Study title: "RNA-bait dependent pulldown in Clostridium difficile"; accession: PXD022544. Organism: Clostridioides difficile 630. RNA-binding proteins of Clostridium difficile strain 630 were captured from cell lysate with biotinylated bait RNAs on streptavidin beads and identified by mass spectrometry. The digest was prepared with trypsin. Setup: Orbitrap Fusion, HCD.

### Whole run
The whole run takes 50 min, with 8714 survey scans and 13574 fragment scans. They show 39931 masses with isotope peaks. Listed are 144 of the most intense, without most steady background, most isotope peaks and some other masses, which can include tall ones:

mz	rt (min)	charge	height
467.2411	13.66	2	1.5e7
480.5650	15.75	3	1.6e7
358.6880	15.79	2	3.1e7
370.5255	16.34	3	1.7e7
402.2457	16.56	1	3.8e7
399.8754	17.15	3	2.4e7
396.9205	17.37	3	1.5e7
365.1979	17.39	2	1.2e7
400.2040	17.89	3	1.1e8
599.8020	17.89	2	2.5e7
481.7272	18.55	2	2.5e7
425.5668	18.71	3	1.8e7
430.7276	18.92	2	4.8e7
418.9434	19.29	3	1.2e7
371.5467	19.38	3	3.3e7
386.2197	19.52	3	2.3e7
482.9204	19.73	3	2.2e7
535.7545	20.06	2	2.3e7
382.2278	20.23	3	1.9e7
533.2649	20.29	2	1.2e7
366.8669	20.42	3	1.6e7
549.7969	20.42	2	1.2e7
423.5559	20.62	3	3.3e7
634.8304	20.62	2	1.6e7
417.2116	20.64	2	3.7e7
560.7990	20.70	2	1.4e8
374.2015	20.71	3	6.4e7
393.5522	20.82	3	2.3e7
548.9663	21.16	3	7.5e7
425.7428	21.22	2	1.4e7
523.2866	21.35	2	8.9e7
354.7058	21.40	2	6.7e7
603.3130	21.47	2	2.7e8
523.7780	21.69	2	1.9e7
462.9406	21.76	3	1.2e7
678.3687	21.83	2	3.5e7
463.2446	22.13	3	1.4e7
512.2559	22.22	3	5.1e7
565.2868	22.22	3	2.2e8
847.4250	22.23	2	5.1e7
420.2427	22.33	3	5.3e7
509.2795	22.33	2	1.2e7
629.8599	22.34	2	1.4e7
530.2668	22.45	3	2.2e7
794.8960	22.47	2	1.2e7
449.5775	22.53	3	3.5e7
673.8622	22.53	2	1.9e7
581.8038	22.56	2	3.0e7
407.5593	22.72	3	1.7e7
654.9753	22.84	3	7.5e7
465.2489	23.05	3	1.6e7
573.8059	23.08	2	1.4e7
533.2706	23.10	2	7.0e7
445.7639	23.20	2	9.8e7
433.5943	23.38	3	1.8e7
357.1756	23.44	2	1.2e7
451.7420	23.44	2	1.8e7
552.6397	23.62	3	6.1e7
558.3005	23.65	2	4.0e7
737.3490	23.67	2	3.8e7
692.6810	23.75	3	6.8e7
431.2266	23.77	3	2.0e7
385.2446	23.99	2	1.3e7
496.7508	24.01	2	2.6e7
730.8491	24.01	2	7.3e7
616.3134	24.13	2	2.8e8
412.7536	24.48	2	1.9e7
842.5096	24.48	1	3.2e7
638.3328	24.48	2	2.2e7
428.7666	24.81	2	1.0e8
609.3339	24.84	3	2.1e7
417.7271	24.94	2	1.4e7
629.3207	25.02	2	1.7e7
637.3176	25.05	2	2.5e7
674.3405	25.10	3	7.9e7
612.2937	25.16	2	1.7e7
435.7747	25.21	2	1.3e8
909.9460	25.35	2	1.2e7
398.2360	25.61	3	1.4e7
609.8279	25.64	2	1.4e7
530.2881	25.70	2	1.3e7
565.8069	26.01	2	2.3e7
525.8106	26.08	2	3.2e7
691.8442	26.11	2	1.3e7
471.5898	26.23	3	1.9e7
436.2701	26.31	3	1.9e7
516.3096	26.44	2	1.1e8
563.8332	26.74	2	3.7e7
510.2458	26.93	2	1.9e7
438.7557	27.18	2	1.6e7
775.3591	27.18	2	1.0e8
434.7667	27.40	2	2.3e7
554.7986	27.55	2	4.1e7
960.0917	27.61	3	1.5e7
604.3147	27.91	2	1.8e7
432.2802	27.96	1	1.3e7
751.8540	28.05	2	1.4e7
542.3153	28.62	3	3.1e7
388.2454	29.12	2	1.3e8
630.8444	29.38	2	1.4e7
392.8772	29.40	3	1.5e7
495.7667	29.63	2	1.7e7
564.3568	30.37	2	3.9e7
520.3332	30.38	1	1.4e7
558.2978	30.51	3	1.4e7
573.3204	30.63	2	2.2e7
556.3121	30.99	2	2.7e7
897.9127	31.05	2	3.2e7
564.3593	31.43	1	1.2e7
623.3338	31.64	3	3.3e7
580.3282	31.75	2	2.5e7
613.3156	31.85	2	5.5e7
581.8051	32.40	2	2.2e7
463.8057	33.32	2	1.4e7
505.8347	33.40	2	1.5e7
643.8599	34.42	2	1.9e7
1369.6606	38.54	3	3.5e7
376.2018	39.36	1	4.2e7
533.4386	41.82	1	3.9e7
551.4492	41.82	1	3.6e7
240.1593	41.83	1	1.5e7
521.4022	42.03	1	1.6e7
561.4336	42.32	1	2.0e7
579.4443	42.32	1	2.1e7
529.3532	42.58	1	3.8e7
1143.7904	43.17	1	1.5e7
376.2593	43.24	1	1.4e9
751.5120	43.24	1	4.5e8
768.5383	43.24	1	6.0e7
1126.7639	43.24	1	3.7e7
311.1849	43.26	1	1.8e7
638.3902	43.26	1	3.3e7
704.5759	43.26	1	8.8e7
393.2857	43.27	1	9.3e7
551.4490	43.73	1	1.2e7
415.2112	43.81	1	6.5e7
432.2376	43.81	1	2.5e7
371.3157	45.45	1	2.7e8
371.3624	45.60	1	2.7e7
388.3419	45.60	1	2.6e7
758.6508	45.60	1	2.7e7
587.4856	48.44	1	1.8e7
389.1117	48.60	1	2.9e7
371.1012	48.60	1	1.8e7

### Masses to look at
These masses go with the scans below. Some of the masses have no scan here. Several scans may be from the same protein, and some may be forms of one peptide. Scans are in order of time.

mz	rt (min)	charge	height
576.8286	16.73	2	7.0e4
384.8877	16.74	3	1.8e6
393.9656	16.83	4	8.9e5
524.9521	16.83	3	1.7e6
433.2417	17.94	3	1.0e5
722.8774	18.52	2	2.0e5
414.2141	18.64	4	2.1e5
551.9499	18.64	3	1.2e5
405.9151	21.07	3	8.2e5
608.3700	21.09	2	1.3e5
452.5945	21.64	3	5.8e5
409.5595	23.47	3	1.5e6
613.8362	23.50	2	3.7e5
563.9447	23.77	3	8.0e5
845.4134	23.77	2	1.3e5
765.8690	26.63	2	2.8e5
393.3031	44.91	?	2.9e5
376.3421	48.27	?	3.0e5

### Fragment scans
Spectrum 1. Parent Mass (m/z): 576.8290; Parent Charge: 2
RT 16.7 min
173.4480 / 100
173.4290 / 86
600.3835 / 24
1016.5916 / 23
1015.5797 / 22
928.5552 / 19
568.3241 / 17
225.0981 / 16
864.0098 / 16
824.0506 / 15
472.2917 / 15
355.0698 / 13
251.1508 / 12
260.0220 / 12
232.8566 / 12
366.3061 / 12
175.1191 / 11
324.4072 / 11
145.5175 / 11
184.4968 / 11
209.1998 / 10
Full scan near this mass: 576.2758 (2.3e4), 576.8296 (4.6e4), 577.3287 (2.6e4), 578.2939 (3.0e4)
Ranking: {"HSNTIKPSIR": "99%"}
Matched peaks:
| m/z | ion |
|---|---|
| 175.1191 | y1 |
| 225.0981 | b2 |
| 472.2917 | y4 |
| 600.3835 | y5 |
| 928.5552 | y8 |
| 1015.5797 | y9 |
| 1016.5916 | y9 M+1 |

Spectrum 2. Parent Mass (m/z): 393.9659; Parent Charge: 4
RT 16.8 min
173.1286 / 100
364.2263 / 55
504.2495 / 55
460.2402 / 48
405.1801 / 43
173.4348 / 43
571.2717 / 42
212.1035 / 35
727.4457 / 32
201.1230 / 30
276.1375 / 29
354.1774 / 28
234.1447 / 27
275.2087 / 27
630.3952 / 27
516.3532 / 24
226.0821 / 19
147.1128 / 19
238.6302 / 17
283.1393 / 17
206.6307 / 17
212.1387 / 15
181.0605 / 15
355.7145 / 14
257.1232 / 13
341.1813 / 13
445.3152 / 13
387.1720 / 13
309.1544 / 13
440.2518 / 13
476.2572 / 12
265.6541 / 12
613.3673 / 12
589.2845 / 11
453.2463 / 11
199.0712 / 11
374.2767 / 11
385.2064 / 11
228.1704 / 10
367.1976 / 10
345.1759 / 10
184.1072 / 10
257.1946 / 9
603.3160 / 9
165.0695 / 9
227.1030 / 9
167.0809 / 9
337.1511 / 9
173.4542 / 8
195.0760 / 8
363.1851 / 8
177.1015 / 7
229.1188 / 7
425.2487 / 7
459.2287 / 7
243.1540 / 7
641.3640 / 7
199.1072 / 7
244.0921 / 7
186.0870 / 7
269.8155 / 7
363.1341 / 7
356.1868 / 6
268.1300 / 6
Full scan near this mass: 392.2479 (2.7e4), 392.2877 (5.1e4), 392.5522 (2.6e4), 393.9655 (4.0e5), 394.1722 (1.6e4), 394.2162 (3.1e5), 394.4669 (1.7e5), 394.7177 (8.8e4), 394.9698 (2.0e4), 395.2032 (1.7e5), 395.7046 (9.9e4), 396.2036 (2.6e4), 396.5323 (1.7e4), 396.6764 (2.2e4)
Ranking: {"M(ox)KEVVENPNAAVKK": "99%"}
Matched peaks:
| m/z | ion |
|---|---|
| 147.1128 | y1 |
| 212.1387 | b2-CH4SO |
| 243.1540 | y7^3 |
| 257.1232 | internal NAA |
| 275.2087 | y2 |
| 276.1375 | b2 |
| 283.1393 | internal PNA |
| 341.1813 | b3-CH4SO |
| 354.1774 | internal PNAA |
| 355.7145 | y7-NH3^2 |
| 364.2263 | y7^2 |
| 374.2767 | y3 |
| 387.1720 | b3-H2O |
| 405.1801 | b3 |
| 440.2518 | b4-CH4SO |
| 445.3152 | y4 |
| 453.2463 | internal PNAAV |
| 476.2572 | b13^3 |
| 504.2495 | b4 |
| 516.3532 | y5 |
| 603.3160 | b5 |
| 613.3673 | y6-NH3 |
| 630.3952 | y6 |
| 727.4457 | y7 |

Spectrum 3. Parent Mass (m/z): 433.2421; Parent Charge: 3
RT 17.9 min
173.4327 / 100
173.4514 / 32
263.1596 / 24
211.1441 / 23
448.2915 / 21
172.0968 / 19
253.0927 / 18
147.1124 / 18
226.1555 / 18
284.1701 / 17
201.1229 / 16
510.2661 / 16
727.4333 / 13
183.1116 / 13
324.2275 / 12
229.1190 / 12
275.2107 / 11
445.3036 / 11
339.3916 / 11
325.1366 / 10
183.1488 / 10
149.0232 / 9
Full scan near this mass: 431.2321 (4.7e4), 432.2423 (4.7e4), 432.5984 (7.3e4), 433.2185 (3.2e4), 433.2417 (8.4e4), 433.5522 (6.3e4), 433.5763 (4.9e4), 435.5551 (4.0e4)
Compared with scan 2, this peptide measures about 275.13 Da lighter. Recurring here: that scan's y1, y2 and y7. Shifted by that mass: scan 2's b4 to 229.1190 (b2 here).
Ranking: {"EVVENPNAAVKK": "75%", "anything else": "25%"}
Matched peaks:
| m/z | ion |
|---|---|
| 147.1124 | y1 |
| 201.1229 | a2 |
| 229.1190 | b2 |
| 275.2107 | y2 |
| 727.4333 | y7 |

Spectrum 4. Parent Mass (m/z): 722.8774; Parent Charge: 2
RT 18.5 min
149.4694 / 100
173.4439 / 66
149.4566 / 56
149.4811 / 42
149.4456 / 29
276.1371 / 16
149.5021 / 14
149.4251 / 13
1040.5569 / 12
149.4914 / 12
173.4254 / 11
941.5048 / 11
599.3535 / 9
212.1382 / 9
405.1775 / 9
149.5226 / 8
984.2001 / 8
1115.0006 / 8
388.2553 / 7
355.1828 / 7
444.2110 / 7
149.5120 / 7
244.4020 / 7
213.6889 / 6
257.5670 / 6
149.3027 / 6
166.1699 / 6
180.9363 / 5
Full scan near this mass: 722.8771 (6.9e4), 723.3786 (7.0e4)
Against scan 2, the neutral mass is about 128.09 Da lighter. Recurring here: that scan's b2 and b3. Shifted by that mass: that scan's y5 to 388.2553 (y4 here), y7 to 599.3535 (y6 here).
Ranking: {"M(ox)KEVVENPNAAVK": "90%"}
Matched peaks:
| m/z | ion |
|---|---|
| 212.1382 | b2-CH4SO |
| 276.1371 | b2 |
| 388.2553 | y4 |
| 405.1775 | b3 |
| 599.3535 | y6 |
| 941.5048 | y9 |
| 1040.5569 | y10 |

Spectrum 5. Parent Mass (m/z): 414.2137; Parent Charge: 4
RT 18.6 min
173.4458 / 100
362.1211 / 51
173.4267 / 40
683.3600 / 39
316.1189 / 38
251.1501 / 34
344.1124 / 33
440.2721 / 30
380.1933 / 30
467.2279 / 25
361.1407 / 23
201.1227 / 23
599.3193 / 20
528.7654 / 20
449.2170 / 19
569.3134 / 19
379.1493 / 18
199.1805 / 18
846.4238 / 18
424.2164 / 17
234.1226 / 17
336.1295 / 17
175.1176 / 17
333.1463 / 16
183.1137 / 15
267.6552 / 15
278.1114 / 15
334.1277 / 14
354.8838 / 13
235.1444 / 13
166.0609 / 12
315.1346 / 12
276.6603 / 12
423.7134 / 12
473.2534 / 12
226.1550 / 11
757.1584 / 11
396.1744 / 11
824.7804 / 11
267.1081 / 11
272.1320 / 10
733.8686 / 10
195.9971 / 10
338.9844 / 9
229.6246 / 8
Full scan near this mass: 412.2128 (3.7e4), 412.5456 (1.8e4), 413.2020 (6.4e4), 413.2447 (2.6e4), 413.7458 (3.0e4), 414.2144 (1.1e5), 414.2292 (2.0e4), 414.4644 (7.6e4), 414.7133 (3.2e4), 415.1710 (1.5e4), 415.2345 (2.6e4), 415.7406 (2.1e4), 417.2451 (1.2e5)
Ranking: {"IHESIEVYNEHRK": "99%"}
Matched peaks:
| m/z | ion |
|---|---|
| 251.1501 | b2 |
| 380.1933 | b3 |
| 423.7134 | y6^2 |
| 440.2721 | y3 |
| 449.2170 | b4-H2O |
| 467.2279 | b4 |
| 473.2534 | y7^2 |
| 528.7654 | y8-H2O^2 |
| 569.3134 | y4 |
| 683.3600 | y5 |
| 846.4238 | y6 |

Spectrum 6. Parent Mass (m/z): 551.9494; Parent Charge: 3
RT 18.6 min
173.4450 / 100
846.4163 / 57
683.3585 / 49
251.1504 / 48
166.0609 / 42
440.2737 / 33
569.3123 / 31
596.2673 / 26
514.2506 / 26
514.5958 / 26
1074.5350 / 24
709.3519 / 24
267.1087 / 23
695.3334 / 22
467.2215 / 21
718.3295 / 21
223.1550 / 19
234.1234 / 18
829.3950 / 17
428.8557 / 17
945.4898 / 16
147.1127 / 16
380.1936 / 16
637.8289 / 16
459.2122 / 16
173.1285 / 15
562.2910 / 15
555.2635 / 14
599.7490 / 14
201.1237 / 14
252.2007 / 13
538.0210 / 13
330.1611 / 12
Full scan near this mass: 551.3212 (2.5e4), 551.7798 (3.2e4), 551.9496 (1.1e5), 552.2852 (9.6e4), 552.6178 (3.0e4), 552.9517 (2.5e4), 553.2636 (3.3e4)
The same neutral mass as scan 5, at another charge and at about the same time. Shared peaks include scan 5's b2, b3, b4, y3, y4, y5 and y6.
Ranking: {"IHESIEVYNEHRK": "99%"}
Matched peaks:
| m/z | ion |
|---|---|
| 147.1127 | y1 |
| 173.1285 | internal SI-CO |
| 201.1237 | internal SI |
| 223.1550 | a2 |
| 251.1504 | b2 |
| 267.1087 | internal HE |
| 380.1936 | b3 |
| 440.2737 | y3 |
| 459.2122 | internal ESIE |
| 467.2215 | b4 |
| 569.3123 | y4 |
| 637.8289 | y10^2 |
| 683.3585 | y5 |
| 709.3519 | b6 |
| 829.3950 | y6-NH3 |
| 846.4163 | y6 |
| 945.4898 | y7 |
| 1074.5350 | y8 |

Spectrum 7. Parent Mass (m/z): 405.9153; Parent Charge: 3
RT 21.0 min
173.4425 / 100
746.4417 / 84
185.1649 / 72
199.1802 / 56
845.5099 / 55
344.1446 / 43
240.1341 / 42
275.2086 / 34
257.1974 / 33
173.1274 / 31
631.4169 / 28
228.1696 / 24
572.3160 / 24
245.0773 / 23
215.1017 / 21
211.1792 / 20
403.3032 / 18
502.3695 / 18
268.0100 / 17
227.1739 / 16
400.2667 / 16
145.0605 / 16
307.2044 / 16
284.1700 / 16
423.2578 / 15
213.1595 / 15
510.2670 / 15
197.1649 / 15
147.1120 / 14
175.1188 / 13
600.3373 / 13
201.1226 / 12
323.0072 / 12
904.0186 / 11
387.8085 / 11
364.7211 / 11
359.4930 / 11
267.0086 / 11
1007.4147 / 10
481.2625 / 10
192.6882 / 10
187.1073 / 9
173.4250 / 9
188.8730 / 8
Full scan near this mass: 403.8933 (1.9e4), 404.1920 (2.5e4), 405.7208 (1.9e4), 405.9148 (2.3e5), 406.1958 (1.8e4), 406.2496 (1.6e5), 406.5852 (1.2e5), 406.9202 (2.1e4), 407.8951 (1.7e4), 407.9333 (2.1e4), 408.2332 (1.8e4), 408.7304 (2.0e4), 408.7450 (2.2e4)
Ranking: {"GSLIVDEVKKK": "99%"}
Matched peaks:
| m/z | ion |
|---|---|
| 145.0605 | b2 |
| 147.1120 | y1 |
| 240.1341 | b3-H2O |
| 257.1974 | y2-H2O |
| 275.2086 | y2 |
| 307.2044 | y5-H2O^2 |
| 344.1446 | internal VDE |
| 364.7211 | y6-H2O^2 |
| 403.3032 | y3 |
| 423.2578 | y7^2 |
| 502.3695 | y4 |
| 631.4169 | y5 |
| 746.4417 | y6 |
| 845.5099 | y7 |

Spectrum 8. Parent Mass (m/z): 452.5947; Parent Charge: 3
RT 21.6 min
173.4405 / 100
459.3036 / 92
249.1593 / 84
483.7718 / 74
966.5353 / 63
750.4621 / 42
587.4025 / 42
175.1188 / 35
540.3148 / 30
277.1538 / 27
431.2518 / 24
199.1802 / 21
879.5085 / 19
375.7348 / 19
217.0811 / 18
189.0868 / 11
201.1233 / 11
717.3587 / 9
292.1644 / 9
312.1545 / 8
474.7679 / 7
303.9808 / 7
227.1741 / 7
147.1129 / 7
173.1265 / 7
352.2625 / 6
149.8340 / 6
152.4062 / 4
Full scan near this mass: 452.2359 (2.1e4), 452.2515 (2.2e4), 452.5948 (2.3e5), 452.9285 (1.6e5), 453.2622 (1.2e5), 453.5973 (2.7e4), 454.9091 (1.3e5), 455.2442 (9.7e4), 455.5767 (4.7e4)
Ranking: {"YLISEYKGVKR": "99%"}
Matched peaks:
| m/z | ion |
|---|---|
| 173.1265 | internal IS-CO |
| 175.1188 | y1 |
| 189.0868 | internal SE-CO |
| 199.1802 | internal LI-CO |
| 201.1233 | internal IS |
| 217.0811 | internal SE |
| 227.1741 | internal LI |
| 249.1593 | a2 |
| 277.1538 | b2 |
| 292.1644 | internal YK |
| 375.7348 | y6^2 |
| 431.2518 | y7-H2O^2 |
| 459.3036 | y4 |
| 474.7679 | y8-H2O^2 |
| 483.7718 | y8^2 |
| 540.3148 | y9^2 |
| 587.4025 | y5 |
| 750.4621 | y6 |
| 879.5085 | y7 |
| 966.5353 | y8 |

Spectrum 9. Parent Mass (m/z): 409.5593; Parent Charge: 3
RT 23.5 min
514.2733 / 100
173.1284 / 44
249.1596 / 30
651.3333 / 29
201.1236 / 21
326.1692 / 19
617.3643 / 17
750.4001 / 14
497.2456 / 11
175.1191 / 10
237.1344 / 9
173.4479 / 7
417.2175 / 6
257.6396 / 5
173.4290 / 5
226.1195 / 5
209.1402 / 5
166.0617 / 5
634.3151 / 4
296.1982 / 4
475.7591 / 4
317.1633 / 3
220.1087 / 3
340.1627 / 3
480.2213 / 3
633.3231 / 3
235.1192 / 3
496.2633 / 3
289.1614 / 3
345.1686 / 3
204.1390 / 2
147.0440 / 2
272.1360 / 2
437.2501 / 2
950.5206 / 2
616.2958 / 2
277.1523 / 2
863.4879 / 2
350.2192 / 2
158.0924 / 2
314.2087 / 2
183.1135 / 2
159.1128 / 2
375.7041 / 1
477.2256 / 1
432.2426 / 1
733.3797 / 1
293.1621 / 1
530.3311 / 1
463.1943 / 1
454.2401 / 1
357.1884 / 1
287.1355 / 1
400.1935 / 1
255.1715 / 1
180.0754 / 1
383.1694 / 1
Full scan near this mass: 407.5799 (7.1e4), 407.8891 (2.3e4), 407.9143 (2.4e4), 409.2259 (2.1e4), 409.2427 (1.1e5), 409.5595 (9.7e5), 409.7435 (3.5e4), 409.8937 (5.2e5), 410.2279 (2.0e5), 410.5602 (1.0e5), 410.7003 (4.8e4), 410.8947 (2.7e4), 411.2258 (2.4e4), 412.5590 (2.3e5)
Ranking: {"YISLVHPQNR": "99%"}
Matched peaks:
| m/z | ion |
|---|---|
| 158.0924 | y1-NH3 |
| 173.1284 | internal IS-CO |
| 175.1191 | y1 |
| 183.1135 | internal IS-H2O |
| 201.1236 | internal IS |
| 209.1402 | internal VH-CO |
| 226.1195 | internal PQ |
| 235.1192 | internal HP |
| 237.1344 | internal VH |
| 249.1596 | a2 |
| 257.6396 | y4^2 |
| 272.1360 | y2-NH3 |
| 277.1523 | b2 |
| 289.1614 | y2 |
| 296.1982 | internal ISL-H2O |
| 314.2087 | internal ISL |
| 326.1692 | y5^2 |
| 340.1627 | internal PQN |
| 350.2192 | internal LVH |
| 375.7041 | y6^2 |
| 400.1935 | y3-NH3 |
| 417.2175 | y3 |
| 432.2426 | y7^2 |
| 437.2501 | internal SLVH |
| 475.7591 | y8^2 |
| 496.2633 | y4-H2O |
| 497.2456 | y4-NH3 |
| 514.2733 | y4 |
| 634.3151 | y5-NH3 |
| 651.3333 | y5 |
| 733.3797 | y6-NH3 |
| 750.4001 | y6 |
| 863.4879 | y7 |
| 950.5206 | y8 |

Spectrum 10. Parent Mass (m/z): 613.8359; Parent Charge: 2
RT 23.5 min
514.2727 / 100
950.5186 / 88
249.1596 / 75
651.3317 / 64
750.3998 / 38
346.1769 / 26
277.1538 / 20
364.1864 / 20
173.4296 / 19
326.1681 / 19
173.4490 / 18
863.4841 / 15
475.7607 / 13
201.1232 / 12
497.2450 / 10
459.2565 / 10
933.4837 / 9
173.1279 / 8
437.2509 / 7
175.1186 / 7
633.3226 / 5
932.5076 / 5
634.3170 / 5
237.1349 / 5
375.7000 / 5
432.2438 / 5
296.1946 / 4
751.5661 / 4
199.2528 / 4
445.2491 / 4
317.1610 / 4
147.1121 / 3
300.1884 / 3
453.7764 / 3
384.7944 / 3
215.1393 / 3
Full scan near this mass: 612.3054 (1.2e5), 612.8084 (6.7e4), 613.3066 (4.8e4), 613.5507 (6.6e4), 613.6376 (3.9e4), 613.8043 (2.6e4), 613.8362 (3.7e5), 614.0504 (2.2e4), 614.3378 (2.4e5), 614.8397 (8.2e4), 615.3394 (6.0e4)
Same neutral mass as scan 9, in a different charge state and at about the same time. The peaks in common include that scan's y5, y5^2, y6, y6^2, y7, y7^2, y8 and y8^2.
Ranking: {"YISLVHPQNR": "99%"}
Matched peaks:
| m/z | ion |
|---|---|
| 173.1279 | internal IS-CO |
| 175.1186 | y1 |
| 201.1232 | internal IS |
| 237.1349 | internal VH |
| 249.1596 | a2 |
| 277.1538 | b2 |
| 326.1681 | y5^2 |
| 346.1769 | b3-H2O |
| 364.1864 | b3 |
| 375.7000 | y6^2 |
| 432.2438 | y7^2 |
| 437.2509 | internal SLVH |
| 459.2565 | b4-H2O |
| 475.7607 | y8^2 |
| 497.2450 | y4-NH3 |
| 514.2727 | y4 |
| 651.3317 | y5 |
| 750.3998 | y6 |
| 863.4841 | y7 |
| 932.5076 | y8-H2O |
| 933.4837 | y8-NH3 |
| 950.5186 | y8 |

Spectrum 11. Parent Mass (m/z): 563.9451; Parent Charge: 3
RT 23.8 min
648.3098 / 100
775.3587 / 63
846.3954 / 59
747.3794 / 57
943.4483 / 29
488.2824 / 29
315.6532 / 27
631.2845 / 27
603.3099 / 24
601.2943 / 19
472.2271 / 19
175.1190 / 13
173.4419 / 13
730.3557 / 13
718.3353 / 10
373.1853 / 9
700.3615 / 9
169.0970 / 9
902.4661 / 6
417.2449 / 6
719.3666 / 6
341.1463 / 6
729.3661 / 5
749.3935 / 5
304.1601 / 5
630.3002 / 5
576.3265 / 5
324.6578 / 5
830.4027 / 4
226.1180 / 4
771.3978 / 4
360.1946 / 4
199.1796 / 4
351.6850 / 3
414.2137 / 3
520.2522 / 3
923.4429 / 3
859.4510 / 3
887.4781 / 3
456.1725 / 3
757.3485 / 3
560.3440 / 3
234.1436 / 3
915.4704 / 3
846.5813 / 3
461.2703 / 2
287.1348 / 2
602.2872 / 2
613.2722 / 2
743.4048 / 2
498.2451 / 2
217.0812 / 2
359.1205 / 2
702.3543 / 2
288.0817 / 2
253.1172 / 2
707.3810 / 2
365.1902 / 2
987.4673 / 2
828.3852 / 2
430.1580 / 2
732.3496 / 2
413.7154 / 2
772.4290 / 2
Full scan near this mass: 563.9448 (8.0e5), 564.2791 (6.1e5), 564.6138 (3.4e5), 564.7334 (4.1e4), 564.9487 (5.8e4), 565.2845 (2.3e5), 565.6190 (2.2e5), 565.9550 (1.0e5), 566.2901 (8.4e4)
Ranking: {"QFRTDVPAGDDALER": "99%"}
Matched peaks:
| m/z | ion |
|---|---|
| 169.0970 | internal PA |
| 175.1190 | y1 |
| 217.0812 | internal TD |
| 226.1180 | internal PAG |
| 287.1348 | y2-NH3 |
| 288.0817 | internal GDD |
| 304.1601 | y2 |
| 315.6532 | b5-H2O^2 |
| 324.6578 | b5^2 |
| 341.1463 | internal PAGD |
| 359.1205 | internal AGDD |
| 365.1902 | b6-H2O^2 |
| 373.1853 | internal RTD |
| 413.7154 | b7-H2O^2 |
| 417.2449 | y3 |
| 456.1725 | internal PAGDD |
| 472.2271 | y9^2 |
| 488.2824 | y4 |
| 520.2522 | internal FRTD |
| 603.3099 | y5 |
| 630.3002 | b5-H2O |
| 631.2845 | b5-NH3 |
| 648.3098 | b5 |
| 718.3353 | y6 |
| 729.3661 | b6-H2O |
| 730.3557 | b6-NH3 |
| 747.3794 | b6 |
| 757.3485 | y7-H2O |
| 775.3587 | y7 |
| 828.3852 | y8-H2O |
| 846.3954 | y8 |
| 887.4781 | a8 |
| 915.4704 | b8 |
| 943.4483 | y9 |

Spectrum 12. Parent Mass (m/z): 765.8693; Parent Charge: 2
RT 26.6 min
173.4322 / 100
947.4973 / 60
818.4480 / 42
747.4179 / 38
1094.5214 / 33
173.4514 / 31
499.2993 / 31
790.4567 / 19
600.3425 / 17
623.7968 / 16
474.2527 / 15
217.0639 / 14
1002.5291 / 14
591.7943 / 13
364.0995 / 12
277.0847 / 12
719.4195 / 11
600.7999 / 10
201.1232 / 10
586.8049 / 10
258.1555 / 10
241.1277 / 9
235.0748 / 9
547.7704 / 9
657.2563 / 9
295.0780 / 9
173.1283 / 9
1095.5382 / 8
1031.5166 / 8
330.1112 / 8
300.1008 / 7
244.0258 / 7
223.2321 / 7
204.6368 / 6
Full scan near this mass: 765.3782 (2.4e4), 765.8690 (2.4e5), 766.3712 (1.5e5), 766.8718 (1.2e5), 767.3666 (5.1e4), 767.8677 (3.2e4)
Ranking: {"TRIQTFAEM(ox)M(ox)SLA": "99%"}
Matched peaks:
| m/z | ion |
|---|---|
| 173.1283 | internal SL-CO |
| 201.1232 | internal SL |
| 217.0639 | internal M(ox)S-H2O |
| 235.0748 | internal M(ox)S |
| 241.1277 | b2-NH3 |
| 258.1555 | b2 |
| 277.0847 | internal EM(ox) |
| 295.0780 | internal M(ox)M(ox) |
| 474.2527 | b8^2 |
| 499.2993 | b4 |
| 547.7704 | b9^2 |
| 600.3425 | b5 |
| 719.4195 | a6 |
| 747.4179 | b6 |
| 790.4567 | a7 |
| 818.4480 | b7 |
| 947.4973 | b8 |
| 1094.5214 | b9 |

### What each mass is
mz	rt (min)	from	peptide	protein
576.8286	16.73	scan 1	HSNTIKPSIR	hadC
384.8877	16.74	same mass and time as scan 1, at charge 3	HSNTIKPSIR	hadC
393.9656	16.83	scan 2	M(ox)KEVVENPNAAVKK	hadC
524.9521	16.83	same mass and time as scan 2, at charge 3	M(ox)KEVVENPNAAVKK	hadC
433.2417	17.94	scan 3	EVVENPNAAVKK (uncertain)	hadC, if the peptide is right
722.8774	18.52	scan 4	M(ox)KEVVENPNAAVK	hadC
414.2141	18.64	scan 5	IHESIEVYNEHRK	hadC
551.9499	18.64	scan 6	IHESIEVYNEHRK	hadC
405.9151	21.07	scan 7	GSLIVDEVKKK	hadC
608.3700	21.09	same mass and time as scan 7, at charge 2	GSLIVDEVKKK	hadC
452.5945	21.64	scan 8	YLISEYKGVKR	hadC
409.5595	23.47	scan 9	YISLVHPQNR	hadC
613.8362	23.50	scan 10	YISLVHPQNR	hadC
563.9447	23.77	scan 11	QFRTDVPAGDDALER	hadC
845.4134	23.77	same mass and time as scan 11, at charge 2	QFRTDVPAGDDALER	hadC
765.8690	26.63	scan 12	TRIQTFAEM(ox)M(ox)SLA	hadC
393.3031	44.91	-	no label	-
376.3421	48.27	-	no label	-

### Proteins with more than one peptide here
- Scans 1, 2, 4, 5, 6, 7, 8, 9, 10, 11 and 12: 9 peptides of (R)-2-hydroxyisocaproyl-CoA dehydratase beta subunit (hadC, Q5U923). These scans cover residues 8-21, 118-127, 135-145, 160-172, 184-193, 266-280, 302-312 and 363-375 of its 375 residues. Scan 3 may belong here too.